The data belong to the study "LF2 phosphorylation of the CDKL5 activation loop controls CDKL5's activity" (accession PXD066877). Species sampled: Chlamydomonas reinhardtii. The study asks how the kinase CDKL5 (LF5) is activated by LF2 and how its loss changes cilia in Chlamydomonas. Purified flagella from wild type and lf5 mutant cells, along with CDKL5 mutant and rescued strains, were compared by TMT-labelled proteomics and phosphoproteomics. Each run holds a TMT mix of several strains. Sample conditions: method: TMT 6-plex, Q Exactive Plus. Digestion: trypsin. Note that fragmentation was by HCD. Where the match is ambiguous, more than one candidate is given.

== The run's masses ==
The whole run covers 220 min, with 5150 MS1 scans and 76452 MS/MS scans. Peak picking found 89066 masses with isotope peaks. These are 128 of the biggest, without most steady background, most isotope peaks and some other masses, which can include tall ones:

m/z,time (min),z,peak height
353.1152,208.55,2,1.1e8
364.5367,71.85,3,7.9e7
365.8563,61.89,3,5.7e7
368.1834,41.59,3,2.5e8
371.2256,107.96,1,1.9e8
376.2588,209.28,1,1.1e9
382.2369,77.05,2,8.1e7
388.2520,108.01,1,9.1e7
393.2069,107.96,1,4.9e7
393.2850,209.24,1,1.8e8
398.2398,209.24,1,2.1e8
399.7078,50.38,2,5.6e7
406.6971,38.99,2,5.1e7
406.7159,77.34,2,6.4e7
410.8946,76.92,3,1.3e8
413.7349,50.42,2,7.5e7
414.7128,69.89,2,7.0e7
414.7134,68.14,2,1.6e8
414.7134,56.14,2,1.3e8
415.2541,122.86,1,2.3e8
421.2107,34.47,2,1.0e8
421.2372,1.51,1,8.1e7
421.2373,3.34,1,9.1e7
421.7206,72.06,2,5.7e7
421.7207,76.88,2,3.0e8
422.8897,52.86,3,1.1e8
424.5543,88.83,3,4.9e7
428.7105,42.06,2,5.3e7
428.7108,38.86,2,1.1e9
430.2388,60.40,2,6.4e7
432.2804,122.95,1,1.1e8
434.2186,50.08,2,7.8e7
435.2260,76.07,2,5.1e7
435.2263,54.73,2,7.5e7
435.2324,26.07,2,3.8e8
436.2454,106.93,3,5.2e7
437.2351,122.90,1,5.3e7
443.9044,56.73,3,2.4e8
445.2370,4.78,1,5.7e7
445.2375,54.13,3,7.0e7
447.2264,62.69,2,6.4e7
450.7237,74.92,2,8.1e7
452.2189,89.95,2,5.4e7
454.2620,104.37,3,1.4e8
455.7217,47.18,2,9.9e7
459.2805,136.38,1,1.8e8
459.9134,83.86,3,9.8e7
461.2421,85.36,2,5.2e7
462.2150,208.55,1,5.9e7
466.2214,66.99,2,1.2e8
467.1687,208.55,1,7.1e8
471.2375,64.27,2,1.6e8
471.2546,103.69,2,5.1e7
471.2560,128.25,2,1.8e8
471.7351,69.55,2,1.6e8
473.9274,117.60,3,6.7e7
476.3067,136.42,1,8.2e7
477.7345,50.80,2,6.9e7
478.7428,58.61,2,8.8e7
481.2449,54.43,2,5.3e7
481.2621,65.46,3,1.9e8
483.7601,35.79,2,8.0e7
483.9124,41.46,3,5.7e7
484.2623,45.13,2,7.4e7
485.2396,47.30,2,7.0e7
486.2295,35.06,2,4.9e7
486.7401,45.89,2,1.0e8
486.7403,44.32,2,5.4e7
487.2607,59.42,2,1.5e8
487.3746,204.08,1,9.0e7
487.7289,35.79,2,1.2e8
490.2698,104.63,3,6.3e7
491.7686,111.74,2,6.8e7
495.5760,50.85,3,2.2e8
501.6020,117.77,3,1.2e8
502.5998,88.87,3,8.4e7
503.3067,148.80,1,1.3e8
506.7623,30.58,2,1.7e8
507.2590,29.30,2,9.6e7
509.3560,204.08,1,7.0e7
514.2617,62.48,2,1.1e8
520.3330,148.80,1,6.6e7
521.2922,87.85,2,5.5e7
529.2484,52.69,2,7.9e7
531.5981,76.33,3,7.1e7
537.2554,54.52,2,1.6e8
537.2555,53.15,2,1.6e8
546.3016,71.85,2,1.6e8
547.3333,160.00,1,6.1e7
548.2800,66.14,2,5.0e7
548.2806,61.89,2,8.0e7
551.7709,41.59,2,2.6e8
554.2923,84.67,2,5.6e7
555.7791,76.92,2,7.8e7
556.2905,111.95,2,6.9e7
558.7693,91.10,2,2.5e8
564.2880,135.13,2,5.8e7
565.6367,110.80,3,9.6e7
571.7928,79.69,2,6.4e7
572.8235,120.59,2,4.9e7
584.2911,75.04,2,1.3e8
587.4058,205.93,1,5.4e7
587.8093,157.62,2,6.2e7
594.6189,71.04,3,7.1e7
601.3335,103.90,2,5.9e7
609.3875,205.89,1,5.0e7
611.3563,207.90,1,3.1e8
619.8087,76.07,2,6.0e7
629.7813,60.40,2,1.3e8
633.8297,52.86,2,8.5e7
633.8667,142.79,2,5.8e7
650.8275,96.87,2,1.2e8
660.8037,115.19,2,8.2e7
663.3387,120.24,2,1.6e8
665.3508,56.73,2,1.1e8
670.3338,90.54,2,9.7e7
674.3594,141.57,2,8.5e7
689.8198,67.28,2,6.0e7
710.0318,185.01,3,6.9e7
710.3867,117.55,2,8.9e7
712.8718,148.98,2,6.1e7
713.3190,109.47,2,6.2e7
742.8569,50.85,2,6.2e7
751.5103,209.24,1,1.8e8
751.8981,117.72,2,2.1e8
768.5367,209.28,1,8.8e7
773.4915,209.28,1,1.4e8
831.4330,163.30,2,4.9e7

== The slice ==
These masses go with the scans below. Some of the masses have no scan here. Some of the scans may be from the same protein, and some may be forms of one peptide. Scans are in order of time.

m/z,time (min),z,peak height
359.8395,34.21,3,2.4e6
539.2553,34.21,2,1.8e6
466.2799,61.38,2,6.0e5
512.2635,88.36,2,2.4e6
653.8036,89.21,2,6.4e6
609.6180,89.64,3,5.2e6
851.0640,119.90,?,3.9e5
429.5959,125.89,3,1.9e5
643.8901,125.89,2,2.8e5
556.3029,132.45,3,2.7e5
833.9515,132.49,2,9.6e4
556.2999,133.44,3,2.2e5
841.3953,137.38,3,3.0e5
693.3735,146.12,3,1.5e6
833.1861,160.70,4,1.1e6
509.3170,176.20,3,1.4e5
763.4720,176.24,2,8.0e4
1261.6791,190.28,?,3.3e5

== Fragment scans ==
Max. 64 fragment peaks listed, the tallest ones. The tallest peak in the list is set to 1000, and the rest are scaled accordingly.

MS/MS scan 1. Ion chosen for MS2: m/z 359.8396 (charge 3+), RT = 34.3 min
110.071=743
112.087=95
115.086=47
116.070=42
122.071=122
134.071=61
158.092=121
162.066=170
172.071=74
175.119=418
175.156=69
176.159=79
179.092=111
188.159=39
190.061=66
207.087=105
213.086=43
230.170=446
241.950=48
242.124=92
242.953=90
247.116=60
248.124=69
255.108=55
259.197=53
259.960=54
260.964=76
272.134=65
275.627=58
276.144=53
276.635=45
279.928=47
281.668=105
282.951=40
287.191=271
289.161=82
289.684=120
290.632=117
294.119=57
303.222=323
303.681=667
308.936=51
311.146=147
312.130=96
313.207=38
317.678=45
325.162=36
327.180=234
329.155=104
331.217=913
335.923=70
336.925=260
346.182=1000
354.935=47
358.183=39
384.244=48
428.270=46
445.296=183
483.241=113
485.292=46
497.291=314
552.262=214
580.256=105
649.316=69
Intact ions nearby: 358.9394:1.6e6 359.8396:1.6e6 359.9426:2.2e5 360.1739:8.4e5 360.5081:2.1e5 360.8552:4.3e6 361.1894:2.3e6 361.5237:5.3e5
Peptide: [TMT6plex]-TPS[Phospho]HGNR
How sure: 0.95
Also possible: none
From: RNA helicase (CHLRE_03g158750v5, A0A2K3DW82)
Fragment matches:
  175.119 y1
  289.161 y2
  346.182 y3
  483.241 y4
  242.124 y4++
  331.217 b1
  428.270 b2
  158.092 y1-NH3
  272.134 y2-NH3
  329.155 y3-NH3
  552.262 y5-H3PO4
  276.635 y5-H3PO4++
  649.316 y6-H3PO4
  325.162 y6-H3PO4++
  497.291 b3-H3PO4
  317.678 b4-H3PO4++
  303.222 a1
  327.180 prec-H3PO4+++
  172.071 int. GN
  110.071 immonium H
  112.087 immonium R-NH3
  230.170 intact tag

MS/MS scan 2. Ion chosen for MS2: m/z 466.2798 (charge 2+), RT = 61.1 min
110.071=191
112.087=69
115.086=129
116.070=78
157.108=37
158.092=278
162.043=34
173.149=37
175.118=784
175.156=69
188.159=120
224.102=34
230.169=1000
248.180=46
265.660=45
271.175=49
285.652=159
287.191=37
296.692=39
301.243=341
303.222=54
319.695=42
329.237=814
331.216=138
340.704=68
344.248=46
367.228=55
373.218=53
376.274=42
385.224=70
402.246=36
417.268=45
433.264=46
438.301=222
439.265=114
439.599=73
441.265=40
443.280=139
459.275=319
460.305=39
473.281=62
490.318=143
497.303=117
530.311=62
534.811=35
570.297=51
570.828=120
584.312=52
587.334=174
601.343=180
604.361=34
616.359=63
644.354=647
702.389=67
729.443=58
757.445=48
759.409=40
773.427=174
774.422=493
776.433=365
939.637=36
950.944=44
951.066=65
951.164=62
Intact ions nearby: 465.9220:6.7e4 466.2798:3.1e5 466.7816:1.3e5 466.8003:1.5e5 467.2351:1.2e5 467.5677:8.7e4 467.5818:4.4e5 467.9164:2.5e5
Peptide: [TMT6plex]-TQAGGLR
How sure: 0.99
Also possible: none
From: Flagellar radial spoke protein 4 (RSP4, Q01656)
Fragment matches:
  175.118 y1
  402.246 y4
  473.281 y5
  601.343 y6
  331.216 b1
  459.275 b2
  530.311 b3
  587.334 b4
  644.354 b5
  757.445 b6
  157.108 y1-H2O
  158.092 y1-NH3
  271.175 y2-NH3
  584.312 y6-NH3
  441.265 b2-H2O
  303.222 a1
  616.359 a5
  729.443 a6
  112.087 immonium R-NH3
  230.169 intact tag

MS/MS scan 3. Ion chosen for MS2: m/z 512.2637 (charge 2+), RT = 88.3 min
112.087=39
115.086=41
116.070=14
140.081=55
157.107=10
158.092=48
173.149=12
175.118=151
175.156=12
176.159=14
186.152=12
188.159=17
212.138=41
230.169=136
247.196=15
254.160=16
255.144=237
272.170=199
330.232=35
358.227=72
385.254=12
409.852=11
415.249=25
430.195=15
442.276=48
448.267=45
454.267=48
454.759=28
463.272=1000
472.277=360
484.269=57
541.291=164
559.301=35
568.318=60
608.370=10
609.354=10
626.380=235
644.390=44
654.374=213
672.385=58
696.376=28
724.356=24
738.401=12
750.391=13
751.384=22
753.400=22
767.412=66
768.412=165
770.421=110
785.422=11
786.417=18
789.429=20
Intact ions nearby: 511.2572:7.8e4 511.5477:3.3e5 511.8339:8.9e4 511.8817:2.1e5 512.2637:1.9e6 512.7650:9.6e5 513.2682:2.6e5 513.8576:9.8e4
Peptide: [TMT6plex]-QGS[Phospho]GLPR
How sure: 0.95
Also possible: none
From: RNA helicase (CHLRE_03g158750v5, A0A2K3DW82)
Fragment matches:
  175.118 y1
  272.170 y2
  385.254 y3
  442.276 y4
  358.227 b1
  415.249 b2
  157.107 y1-H2O
  158.092 y1-NH3
  254.160 y2-H2O
  255.144 y2-NH3
  568.318 y6-H3PO4
  484.269 b3-H3PO4
  541.291 b4-H3PO4
  654.374 b5-H3PO4
  330.232 a1
  463.272 prec-H3PO4++
  112.087 immonium R-NH3
  230.169 intact tag

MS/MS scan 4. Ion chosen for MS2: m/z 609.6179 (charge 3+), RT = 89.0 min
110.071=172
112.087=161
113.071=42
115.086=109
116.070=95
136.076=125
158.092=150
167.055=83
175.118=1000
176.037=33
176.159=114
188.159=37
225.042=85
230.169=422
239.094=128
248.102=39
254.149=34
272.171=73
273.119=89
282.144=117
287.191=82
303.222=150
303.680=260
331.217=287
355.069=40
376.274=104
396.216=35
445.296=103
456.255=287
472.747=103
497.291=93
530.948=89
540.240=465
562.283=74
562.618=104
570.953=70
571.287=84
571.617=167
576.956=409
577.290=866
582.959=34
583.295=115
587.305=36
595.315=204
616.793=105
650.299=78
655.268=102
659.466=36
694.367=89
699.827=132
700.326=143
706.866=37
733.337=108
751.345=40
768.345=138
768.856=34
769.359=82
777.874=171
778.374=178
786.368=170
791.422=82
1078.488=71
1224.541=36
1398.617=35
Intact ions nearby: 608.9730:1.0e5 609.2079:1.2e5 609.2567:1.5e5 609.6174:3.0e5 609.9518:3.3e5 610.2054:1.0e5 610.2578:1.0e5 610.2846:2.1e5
Against scan 1, the neutral mass is about 749.33 Da heavier. The peaks in common include that scan's b1 and y1. Moved by the same mass, divided by the ion's charge: scan 1's y4++ to 616.793 (y10++ here).
Peptide: [TMT6plex]-TPS[Phospho]HGNRLDSYDR
How sure: 0.99
Also possible: none
From: RNA helicase (CHLRE_03g158750v5, A0A2K3DW82)
Fragment matches:
  175.118 y1
  540.240 y4
  655.268 y5
  768.345 y6
  616.793 y10++
  331.217 b1
  769.359 b11++
  158.092 y1-NH3
  273.119 y2-NH3
  1078.488 y9-NH3
  699.827 y12-H3PO4++
  497.291 b3-H3PO4
  595.315 b9-H3PO4++
  777.874 b12-H3PO4++
  303.222 a1
  576.956 prec-H3PO4+++
  110.071 immonium H
  112.087 immonium R-NH3
  136.076 immonium Y
  230.169 intact tag
  700.326 y12-H3PO4++ iso1
  778.374 b12-H3PO4++ iso1

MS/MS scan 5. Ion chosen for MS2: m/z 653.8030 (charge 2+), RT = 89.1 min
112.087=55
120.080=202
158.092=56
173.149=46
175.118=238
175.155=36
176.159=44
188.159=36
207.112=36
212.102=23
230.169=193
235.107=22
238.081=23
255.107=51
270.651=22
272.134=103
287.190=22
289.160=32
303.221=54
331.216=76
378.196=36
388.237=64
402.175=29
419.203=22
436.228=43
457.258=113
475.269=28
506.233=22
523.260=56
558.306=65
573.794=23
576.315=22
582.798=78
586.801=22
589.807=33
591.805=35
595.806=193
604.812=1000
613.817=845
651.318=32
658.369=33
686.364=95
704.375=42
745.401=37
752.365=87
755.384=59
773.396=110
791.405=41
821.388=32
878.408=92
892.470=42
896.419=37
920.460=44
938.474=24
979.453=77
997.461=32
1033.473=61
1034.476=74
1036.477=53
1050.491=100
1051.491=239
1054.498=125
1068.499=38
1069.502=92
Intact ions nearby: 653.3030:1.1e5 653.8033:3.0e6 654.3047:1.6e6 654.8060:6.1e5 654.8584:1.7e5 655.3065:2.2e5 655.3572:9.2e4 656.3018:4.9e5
Peptide: [TMT6plex]-TGS[Phospho]TQSFNR
How sure: 0.85
Also possible: [TMT6plex]-TGST[Phospho]QSFNR (confidence 0.10)
The fragments leave the site open.
From: RNA helicase (CHLRE_03g158750v5, A0A2K3DW82)
Fragment matches for the leading candidate:
  175.118 y1
  289.160 y2
  436.228 y3
  523.260 y4
  651.318 y5
  752.365 y6
  331.216 b1
  388.237 b2
  158.092 y1-NH3
  272.134 y2-NH3
  419.203 y3-NH3
  506.233 y4-NH3
  821.388 y7-H3PO4
  878.408 y8-H3PO4
  457.258 b3-H3PO4
  558.306 b4-H3PO4
  686.364 b5-H3PO4
  773.396 b6-H3PO4
  920.460 b7-H3PO4
  303.221 a1
  604.812 prec-H3PO4++
  207.112 int. SF-CO
  235.107 int. SF
  112.087 immonium R-NH3
  120.080 immonium F
  230.169 intact tag

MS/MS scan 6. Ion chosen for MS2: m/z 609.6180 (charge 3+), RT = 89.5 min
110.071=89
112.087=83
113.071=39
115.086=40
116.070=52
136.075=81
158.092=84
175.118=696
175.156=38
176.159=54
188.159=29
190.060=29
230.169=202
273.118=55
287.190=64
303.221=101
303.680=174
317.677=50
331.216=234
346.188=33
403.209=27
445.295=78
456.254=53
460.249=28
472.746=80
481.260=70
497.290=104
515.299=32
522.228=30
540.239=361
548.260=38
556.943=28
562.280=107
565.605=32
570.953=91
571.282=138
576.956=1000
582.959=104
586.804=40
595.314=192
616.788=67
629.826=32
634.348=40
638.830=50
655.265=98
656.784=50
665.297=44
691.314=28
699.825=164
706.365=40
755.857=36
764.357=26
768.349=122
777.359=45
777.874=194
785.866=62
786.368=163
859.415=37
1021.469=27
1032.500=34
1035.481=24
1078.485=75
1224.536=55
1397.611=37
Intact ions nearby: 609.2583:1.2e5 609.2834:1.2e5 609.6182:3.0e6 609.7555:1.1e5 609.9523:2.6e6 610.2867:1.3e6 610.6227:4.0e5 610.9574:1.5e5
Same precursor as scan 4. The peaks in common include scan 4's b1, y1, y4, y5, y6 and y10++.
Peptide: [TMT6plex]-TPS[Phospho]HGNRLDSYDR
How sure: 0.99
Also possible: none
From: RNA helicase (CHLRE_03g158750v5, A0A2K3DW82)
Fragment matches:
  175.118 y1
  540.239 y4
  655.265 y5
  768.349 y6
  548.260 y9++
  616.788 y10++
  331.216 b1
  158.092 y1-NH3
  273.118 y2-NH3
  522.228 y4-H2O
  1021.469 y8-NH3
  1078.485 y9-NH3
  699.825 y12-H3PO4++
  497.290 b3-H3PO4
  634.348 b4-H3PO4
  317.677 b4-H3PO4++
  346.188 b5-H3PO4++
  403.209 b6-H3PO4++
  481.260 b7-H3PO4++
  595.314 b9-H3PO4++
  638.830 b10-H3PO4++
  777.874 b12-H3PO4++
  303.221 a1
  576.956 prec-H3PO4+++
  110.071 immonium H
  112.087 immonium R-NH3
  136.075 immonium Y
  230.169 intact tag

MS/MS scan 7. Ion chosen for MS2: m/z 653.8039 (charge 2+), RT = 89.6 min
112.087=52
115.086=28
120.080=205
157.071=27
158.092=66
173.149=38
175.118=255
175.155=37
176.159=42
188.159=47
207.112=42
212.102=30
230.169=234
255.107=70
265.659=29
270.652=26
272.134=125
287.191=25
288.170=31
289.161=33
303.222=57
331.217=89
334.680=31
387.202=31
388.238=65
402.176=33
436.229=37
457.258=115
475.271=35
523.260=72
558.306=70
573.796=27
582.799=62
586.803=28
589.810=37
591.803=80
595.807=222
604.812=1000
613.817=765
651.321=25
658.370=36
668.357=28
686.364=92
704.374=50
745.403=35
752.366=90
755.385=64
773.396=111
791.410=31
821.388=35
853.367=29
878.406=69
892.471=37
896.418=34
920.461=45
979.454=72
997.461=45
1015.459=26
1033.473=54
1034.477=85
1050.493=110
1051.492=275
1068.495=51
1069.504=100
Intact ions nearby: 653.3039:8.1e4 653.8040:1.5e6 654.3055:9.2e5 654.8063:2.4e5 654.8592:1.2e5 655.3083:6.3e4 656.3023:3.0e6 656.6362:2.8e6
The same precursor as scan 5. Shared peaks include that scan's b1, b2, y1, y2, y3, y4, y5 and y6.
Peptide: [TMT6plex]-TGS[Phospho]TQSFNR
How sure: 0.85
Also possible: [TMT6plex]-TGST[Phospho]QSFNR (confidence 0.10)
The fragments leave the site open.
From: RNA helicase (CHLRE_03g158750v5, A0A2K3DW82)
Fragment matches for the leading candidate:
  175.118 y1
  289.161 y2
  436.229 y3
  523.260 y4
  651.321 y5
  752.366 y6
  331.217 b1
  388.238 b2
  158.092 y1-NH3
  272.134 y2-NH3
  821.388 y7-H3PO4
  878.406 y8-H3PO4
  457.258 b3-H3PO4
  558.306 b4-H3PO4
  686.364 b5-H3PO4
  773.396 b6-H3PO4
  853.367 b6-H2O
  920.461 b7-H3PO4
  303.222 a1
  604.812 prec-H3PO4++
  112.087 immonium R-NH3
  120.080 immonium F
  230.169 intact tag

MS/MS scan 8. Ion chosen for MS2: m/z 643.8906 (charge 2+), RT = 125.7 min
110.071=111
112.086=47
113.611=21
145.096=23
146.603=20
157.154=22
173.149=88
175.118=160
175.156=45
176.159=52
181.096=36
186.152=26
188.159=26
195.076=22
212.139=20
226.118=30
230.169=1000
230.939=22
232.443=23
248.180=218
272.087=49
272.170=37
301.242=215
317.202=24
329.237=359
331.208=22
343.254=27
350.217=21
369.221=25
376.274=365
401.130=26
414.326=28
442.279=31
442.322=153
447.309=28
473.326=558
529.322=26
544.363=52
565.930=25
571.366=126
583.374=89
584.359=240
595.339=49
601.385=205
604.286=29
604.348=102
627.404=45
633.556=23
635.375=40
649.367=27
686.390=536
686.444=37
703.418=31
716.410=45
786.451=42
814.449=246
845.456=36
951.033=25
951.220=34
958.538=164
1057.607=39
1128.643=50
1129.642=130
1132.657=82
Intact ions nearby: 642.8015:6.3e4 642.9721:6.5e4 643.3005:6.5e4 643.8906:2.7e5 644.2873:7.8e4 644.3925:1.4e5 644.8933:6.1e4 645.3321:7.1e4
Peptide: [TMT6plex]-VLEDQPK[TMT6plex]
How sure: 0.99
Also possible: none
From: Flagellar radial spoke protein 4 (RSP4, Q01656)
Fragment matches:
  376.274 y1
  473.326 y2
  601.385 y3
  716.410 y4
  845.456 y5
  958.538 y6
  329.237 b1
  442.322 b2
  571.366 b3
  686.390 b4
  814.449 b5
  583.374 y3-H2O
  584.359 y3-NH3
  301.242 a1
  414.326 a2
  786.451 a5
  635.375 prec-NH3++
  226.118 int. QP
  230.169 intact tag

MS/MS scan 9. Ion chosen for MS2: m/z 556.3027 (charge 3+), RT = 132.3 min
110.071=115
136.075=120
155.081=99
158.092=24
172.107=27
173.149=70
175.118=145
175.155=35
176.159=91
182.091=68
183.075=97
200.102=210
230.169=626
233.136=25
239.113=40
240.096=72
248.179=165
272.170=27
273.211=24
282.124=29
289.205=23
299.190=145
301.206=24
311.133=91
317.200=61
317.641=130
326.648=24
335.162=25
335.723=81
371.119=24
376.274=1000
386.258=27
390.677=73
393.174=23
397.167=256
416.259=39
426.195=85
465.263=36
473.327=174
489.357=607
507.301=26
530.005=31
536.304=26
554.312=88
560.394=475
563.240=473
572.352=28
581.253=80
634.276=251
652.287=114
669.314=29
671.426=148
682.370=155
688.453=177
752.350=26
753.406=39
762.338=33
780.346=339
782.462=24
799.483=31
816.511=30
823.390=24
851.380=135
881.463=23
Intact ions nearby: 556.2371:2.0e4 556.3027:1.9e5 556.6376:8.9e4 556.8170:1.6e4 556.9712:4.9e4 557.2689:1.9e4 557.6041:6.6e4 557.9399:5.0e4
Peptide: [TMT6plex]-S[Phospho]PSAQAQQAIK[TMT6plex]
How sure: 0.99
Also possible: none
From: Flagellar associated protein (CHLRE_03g146587v5, A8J2V7)
Fragment matches:
  376.274 y1
  489.357 y2
  560.394 y3
  688.453 y4
  816.511 y5
  397.167 b1
  581.253 b3
  652.287 b4
  780.346 b5
  851.380 b6
  671.426 y4-NH3
  799.483 y5-NH3
  563.240 b3-H2O
  554.312 b4-H3PO4
  634.276 b4-H2O
  682.370 b5-H3PO4
  762.338 b5-H2O
  753.406 b6-H3PO4
  881.463 b7-H3PO4
  752.350 a5
  823.390 a6
  172.107 int. AQ-CO
  200.102 int. AQ
  230.169 intact tag

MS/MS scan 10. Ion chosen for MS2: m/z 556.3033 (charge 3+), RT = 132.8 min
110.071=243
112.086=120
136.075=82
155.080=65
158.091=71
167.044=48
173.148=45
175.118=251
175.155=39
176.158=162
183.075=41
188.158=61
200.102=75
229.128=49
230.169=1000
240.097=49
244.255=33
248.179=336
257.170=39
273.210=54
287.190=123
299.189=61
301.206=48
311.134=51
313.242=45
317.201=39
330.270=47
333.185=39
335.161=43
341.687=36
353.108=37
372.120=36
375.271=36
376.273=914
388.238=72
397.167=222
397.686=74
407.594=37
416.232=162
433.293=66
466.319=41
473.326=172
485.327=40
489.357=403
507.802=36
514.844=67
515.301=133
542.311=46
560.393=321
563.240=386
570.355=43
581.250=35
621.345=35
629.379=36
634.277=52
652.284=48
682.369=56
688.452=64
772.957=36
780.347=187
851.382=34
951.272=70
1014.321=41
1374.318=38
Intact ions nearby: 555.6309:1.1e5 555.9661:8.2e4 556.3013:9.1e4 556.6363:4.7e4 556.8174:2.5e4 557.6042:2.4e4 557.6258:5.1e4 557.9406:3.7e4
Same precursor as scan 9. Recurring here: scan 9's b3, b4, b5, b6, y1, y2, y3 and y4.
Peptide: [TMT6plex]-S[Phospho]PSAQAQQAIK[TMT6plex]
How sure: 0.98
Also possible: none
From: Flagellar associated protein (CHLRE_03g146587v5, A8J2V7)
Fragment matches:
  376.273 y1
  489.357 y2
  560.393 y3
  688.452 y4
  397.167 b1
  581.250 b3
  652.284 b4
  780.347 b5
  851.382 b6
  563.240 b3-H2O
  634.277 b4-H2O
  682.369 b5-H3PO4
  230.169 intact tag

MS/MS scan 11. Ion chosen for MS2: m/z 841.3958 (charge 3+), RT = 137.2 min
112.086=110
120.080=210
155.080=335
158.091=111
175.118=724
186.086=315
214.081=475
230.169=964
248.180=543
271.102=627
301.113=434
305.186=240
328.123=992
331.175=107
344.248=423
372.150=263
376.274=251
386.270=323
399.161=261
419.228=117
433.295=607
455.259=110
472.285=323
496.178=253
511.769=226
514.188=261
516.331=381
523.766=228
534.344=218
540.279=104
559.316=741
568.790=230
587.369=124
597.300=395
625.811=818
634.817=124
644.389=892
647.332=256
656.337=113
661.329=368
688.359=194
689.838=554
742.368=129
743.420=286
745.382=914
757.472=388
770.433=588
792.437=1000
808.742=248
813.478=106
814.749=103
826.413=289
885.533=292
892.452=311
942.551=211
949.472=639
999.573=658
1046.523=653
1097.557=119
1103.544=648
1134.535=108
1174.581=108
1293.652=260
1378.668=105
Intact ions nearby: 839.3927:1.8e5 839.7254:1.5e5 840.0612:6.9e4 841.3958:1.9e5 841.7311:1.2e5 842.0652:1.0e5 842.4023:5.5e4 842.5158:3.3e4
Peptide: [TMT6plex]-RPGS[Phospho]GGGGAGGGGGGAGPGFGESPSLR
How sure: 0.99
Also possible: none
From: Uncharacterized protein (CHLRE_01g043650v5, A0A2K3E7K0)
Fragment matches:
  175.118 y1
  472.285 y4
  559.316 y5
  688.359 y6
  745.382 y7
  892.452 y8
  949.472 y9
  1046.523 y10
  523.766 y10++
  1103.544 y11
  1174.581 y12
  386.270 b1
  158.091 y1-NH3
  455.259 y4-NH3
  305.186 b4-H3PO4++
  419.228 b8-H3PO4++
  511.769 b11-H3PO4++
  540.279 b12-H3PO4++
  568.790 b13-H3PO4++
  597.300 b14-H3PO4++
  625.811 b15-H3PO4++
  661.329 b16-H3PO4++
  1378.668 b17-H3PO4
  689.838 b17-H3PO4++
  155.080 int. PG
  186.086 int. GGA
  112.086 immonium R-NH3
  120.080 immonium F
  230.169 intact tag

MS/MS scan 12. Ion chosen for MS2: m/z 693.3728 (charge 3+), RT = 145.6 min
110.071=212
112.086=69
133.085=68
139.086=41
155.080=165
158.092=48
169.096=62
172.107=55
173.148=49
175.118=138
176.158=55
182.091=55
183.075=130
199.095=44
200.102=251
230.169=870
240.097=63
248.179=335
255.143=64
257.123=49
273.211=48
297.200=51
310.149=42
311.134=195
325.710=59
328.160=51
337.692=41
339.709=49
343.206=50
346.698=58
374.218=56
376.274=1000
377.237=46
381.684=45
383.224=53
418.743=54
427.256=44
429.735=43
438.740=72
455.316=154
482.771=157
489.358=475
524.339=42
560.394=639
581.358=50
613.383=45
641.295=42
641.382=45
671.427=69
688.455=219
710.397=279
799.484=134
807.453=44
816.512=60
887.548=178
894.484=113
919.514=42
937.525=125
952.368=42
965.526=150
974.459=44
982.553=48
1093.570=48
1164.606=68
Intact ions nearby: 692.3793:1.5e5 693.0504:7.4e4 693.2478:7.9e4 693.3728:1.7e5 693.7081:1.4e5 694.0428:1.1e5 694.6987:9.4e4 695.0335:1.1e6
Relative to scan 10, this peptide measures about 411.21 Da heavier. Shared peaks include that scan's y1, y2, y3 and y4.
Peptide: [Acetyl]-SGPK[TMT6plex]S[Phospho]PSAQAQQAIK[TMT6plex]
How sure: 0.95
Also possible: none
From: Flagellar associated protein (CHLRE_03g146587v5, A8J2V7)
Fragment matches:
  376.274 y1
  489.358 y2
  560.394 y3
  688.455 y4
  816.512 y5
  887.548 y6
  641.382 b4
  671.427 y4-NH3
  799.484 y5-NH3
  937.525 y13-H2O++
  710.397 b5-H3PO4
  807.453 b6-H3PO4
  894.484 b7-H3PO4
  974.459 b7-H2O
  965.526 b8-H3PO4
  1093.570 b9-H3PO4
  1164.606 b10-H3PO4
  613.383 a4
  155.080 int. GP
  172.107 int. AQ-CO
  200.102 int. AQ
  257.123 int. QQ
  328.160 int. QAQ
  455.316 int. PK[TMT6plex]
  230.169 intact tag

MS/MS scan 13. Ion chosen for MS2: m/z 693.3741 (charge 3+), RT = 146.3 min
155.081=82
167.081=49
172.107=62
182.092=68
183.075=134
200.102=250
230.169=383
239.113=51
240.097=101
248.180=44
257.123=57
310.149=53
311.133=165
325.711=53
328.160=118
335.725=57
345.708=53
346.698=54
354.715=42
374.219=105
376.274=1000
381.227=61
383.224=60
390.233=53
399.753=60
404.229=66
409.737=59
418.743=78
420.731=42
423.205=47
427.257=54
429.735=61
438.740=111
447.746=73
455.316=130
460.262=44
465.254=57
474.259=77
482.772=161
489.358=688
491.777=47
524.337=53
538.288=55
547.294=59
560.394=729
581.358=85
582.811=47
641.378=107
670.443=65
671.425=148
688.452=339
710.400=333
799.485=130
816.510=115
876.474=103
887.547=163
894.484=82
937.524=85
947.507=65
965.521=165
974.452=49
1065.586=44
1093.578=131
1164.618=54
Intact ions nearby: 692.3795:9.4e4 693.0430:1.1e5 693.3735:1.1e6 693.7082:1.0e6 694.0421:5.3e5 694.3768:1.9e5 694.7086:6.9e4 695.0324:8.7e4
The same precursor as scan 12. Recurring here: that scan's b4, y1, y2, y3, y4, y5 and y6.
Peptide: [Acetyl]-SGPK[TMT6plex]S[Phospho]PSAQAQQAIK[TMT6plex]
How sure: 0.95
Also possible: none
From: Flagellar associated protein (CHLRE_03g146587v5, A8J2V7)
Fragment matches:
  376.274 y1
  489.358 y2
  560.394 y3
  688.452 y4
  816.510 y5
  887.547 y6
  641.378 b4
  670.443 y4-H2O
  671.425 y4-NH3
  799.485 y5-NH3
  710.400 b5-H3PO4
  404.229 b6-H3PO4++
  894.484 b7-H3PO4
  974.452 b7-H2O
  447.746 b7-H3PO4++
  965.521 b8-H3PO4
  1093.578 b9-H3PO4
  547.294 b9-H3PO4++
  1164.618 b10-H3PO4
  582.811 b10-H3PO4++
  155.081 int. GP
  172.107 int. AQ-CO
  200.102 int. AQ
  257.123 int. QQ
  328.160 int. QAQ
  455.316 int. PK[TMT6plex]
  230.169 intact tag

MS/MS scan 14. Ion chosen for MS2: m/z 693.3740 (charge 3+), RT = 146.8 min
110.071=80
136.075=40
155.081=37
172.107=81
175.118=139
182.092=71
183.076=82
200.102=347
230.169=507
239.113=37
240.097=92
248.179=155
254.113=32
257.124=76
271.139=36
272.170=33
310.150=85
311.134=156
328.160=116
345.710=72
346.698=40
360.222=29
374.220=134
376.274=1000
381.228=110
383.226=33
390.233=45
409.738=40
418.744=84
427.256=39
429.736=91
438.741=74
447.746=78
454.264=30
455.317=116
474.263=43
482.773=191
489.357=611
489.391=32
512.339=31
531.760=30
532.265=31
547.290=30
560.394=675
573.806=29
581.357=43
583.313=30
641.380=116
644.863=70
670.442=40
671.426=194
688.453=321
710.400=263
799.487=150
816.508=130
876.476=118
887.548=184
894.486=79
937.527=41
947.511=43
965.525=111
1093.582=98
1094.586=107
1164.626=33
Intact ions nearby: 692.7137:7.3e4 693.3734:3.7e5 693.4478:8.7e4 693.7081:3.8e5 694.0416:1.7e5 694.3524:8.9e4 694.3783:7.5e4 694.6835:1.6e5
Same precursor as scan 13. Shared peaks include that scan's b4, y1, y2, y3, y4, y5 and y6.
Peptide: [Acetyl]-SGPK[TMT6plex]S[Phospho]PSAQAQQAIK[TMT6plex]
How sure: 0.95
Also possible: none
From: Flagellar associated protein (CHLRE_03g146587v5, A8J2V7)
Fragment matches:
  376.274 y1
  489.357 y2
  560.394 y3
  688.453 y4
  816.508 y5
  887.548 y6
  641.380 b4
  670.442 y4-H2O
  671.426 y4-NH3
  799.487 y5-NH3
  710.400 b5-H3PO4
  894.486 b7-H3PO4
  447.746 b7-H3PO4++
  965.525 b8-H3PO4
  1093.582 b9-H3PO4
  547.290 b9-H3PO4++
  1164.626 b10-H3PO4
  155.081 int. GP
  172.107 int. AQ-CO
  200.102 int. AQ
  257.124 int. QQ
  271.139 int. AQA
  328.160 int. QAQ
  455.317 int. PK[TMT6plex]
  512.339 int. GPK[TMT6plex]
  230.169 intact tag
  1094.586 b9-H3PO4 iso1

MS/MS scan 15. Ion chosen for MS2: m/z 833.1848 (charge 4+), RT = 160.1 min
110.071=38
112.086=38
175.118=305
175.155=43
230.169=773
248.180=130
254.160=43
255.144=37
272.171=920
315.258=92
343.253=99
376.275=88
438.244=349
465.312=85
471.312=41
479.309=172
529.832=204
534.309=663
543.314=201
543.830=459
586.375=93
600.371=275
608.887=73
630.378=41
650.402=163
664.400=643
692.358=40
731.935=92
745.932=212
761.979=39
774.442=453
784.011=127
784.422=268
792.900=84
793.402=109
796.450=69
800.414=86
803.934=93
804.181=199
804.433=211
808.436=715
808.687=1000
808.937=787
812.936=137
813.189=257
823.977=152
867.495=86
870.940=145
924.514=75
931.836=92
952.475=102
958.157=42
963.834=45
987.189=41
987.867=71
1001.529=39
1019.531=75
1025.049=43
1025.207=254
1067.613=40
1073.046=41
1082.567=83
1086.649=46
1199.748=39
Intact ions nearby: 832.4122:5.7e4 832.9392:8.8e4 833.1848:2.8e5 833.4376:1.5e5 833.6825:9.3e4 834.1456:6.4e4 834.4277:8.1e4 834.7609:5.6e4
Peptide: [TMT6plex]-IQK[TMT6plex]EELQYGVSNSNDGTNK[TMT6plex]PS[Phospho]PR at M+1
How sure: 0.98
Also possible: none
From: Uncharacterized protein (CHLRE_11g468850v5, A0A2K3D882)
Fragment matches:
  175.118 y1
  272.171 y2
  343.253 b1
  471.312 b2
  479.309 b4++
  1086.649 b5
  543.830 b5++
  600.371 b6++
  664.400 b7++
  745.932 b8++
  774.442 b9++
  823.977 b10++
  867.495 b11++
  924.514 b12++
  1025.049 b14++
  1082.567 b15++
  931.836 b19+++
  254.160 y2-H2O
  255.144 y2-NH3
  438.244 y4-H3PO4
  1067.613 y8-H3PO4
  534.309 y8-H3PO4++
  692.358 y11-H3PO4++
  792.900 y13-H3PO4++
  870.940 y15-H3PO4++
  952.475 y16-H3PO4++
  1073.046 y18-H3PO4++
  315.258 a1
  808.436 prec-H3PO4++++
  630.378 int. GTNK[TMT6plex]
  112.086 immonium R-NH3
  230.169 intact tag
  793.402 y13-H3PO4++ iso1
  808.687 prec-H3PO4++++ iso1
  808.937 prec-H3PO4++++ iso2

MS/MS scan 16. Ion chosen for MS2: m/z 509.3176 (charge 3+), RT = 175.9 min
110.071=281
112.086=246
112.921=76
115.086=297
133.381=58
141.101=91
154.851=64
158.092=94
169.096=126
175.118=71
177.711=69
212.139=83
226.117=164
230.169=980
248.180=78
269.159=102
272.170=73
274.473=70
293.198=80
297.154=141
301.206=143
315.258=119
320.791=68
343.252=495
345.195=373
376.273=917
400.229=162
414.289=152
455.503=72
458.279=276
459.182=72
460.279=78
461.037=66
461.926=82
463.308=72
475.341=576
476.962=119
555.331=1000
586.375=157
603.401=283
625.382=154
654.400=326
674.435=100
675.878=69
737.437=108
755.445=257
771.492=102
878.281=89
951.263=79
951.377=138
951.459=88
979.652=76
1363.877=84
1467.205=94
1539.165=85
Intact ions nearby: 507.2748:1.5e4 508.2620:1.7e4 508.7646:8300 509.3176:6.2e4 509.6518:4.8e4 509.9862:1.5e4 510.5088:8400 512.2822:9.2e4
Peptide: [TMT6plex]-LPDVTPAQVK[TMT6plex]
How sure: 0.99
Also possible: none
From: Flagellar radial spoke protein 4 (RSP4, Q01656)
Fragment matches:
  376.273 y1
  475.341 y2
  603.401 y3
  674.435 y4
  771.492 y5
  343.252 b1
  555.331 b3
  654.400 b4
  755.445 b5
  586.375 y3-NH3
  737.437 b5-H2O
  315.258 a1
  141.101 int. PA-CO
  169.096 int. PA
  297.154 int. PAQ
  230.169 intact tag

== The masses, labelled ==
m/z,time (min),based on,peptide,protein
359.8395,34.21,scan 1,[TMT6plex]-TPS[Phospho]HGNR,RNA helicase (A0A2K3DW82)
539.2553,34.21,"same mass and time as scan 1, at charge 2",[TMT6plex]-TPS[Phospho]HGNR,RNA helicase (A0A2K3DW82)
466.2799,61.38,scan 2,[TMT6plex]-TQAGGLR,RSP4
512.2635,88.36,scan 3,[TMT6plex]-QGS[Phospho]GLPR,RNA helicase (A0A2K3DW82)
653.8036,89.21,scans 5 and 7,[TMT6plex]-TGS[Phospho]TQSFNR (site uncertain),RNA helicase (A0A2K3DW82)
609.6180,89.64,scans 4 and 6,[TMT6plex]-TPS[Phospho]HGNRLDSYDR,RNA helicase (A0A2K3DW82)
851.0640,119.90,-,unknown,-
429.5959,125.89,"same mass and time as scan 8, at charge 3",[TMT6plex]-VLEDQPK[TMT6plex],RSP4
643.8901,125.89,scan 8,[TMT6plex]-VLEDQPK[TMT6plex],RSP4
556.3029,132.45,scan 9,[TMT6plex]-S[Phospho]PSAQAQQAIK[TMT6plex],Flagellar associated protein (A8J2V7)
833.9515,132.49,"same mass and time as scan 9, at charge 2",[TMT6plex]-S[Phospho]PSAQAQQAIK[TMT6plex],Flagellar associated protein (A8J2V7)
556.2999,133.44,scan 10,[TMT6plex]-S[Phospho]PSAQAQQAIK[TMT6plex],Flagellar associated protein (A8J2V7)
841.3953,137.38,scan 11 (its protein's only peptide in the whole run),[TMT6plex]-RPGS[Phospho]GGGGAGGGGGGAGPGFGESPSLR,Uncharacterized protein (A0A2K3E7K0) (rests on one peptide)
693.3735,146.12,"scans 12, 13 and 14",[Acetyl]-SGPK[TMT6plex]S[Phospho]PSAQAQQAIK[TMT6plex],Flagellar associated protein (A8J2V7)
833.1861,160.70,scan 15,[TMT6plex]-IQK[TMT6plex]EELQYGVSNSNDGTNK[TMT6plex]PS[Phospho]PR at M+1,Uncharacterized protein (A0A2K3D882)
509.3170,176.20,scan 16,[TMT6plex]-LPDVTPAQVK[TMT6plex],RSP4
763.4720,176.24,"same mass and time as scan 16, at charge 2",[TMT6plex]-LPDVTPAQVK[TMT6plex],RSP4
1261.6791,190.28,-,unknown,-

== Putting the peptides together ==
- Scans 1, 3, 4, 5, 6 and 7: 4 peptides of RNA helicase (CHLRE_03g158750v5, A0A2K3DW82). These scans cover residues 37-49 and 58-73 of its 570 residues.
- Scans 2, 8 and 16: 3 peptides of Flagellar radial spoke protein 4 (RSP4, Q01656). These scans cover residues 36-42, 231-240 and 390-396 of its 465 residues.
- Scans 9, 10, 12, 13 and 14: 2 peptides of Flagellar associated protein (CHLRE_03g146587v5, A8J2V7). These scans cover residues 2-16 of its 183 residues.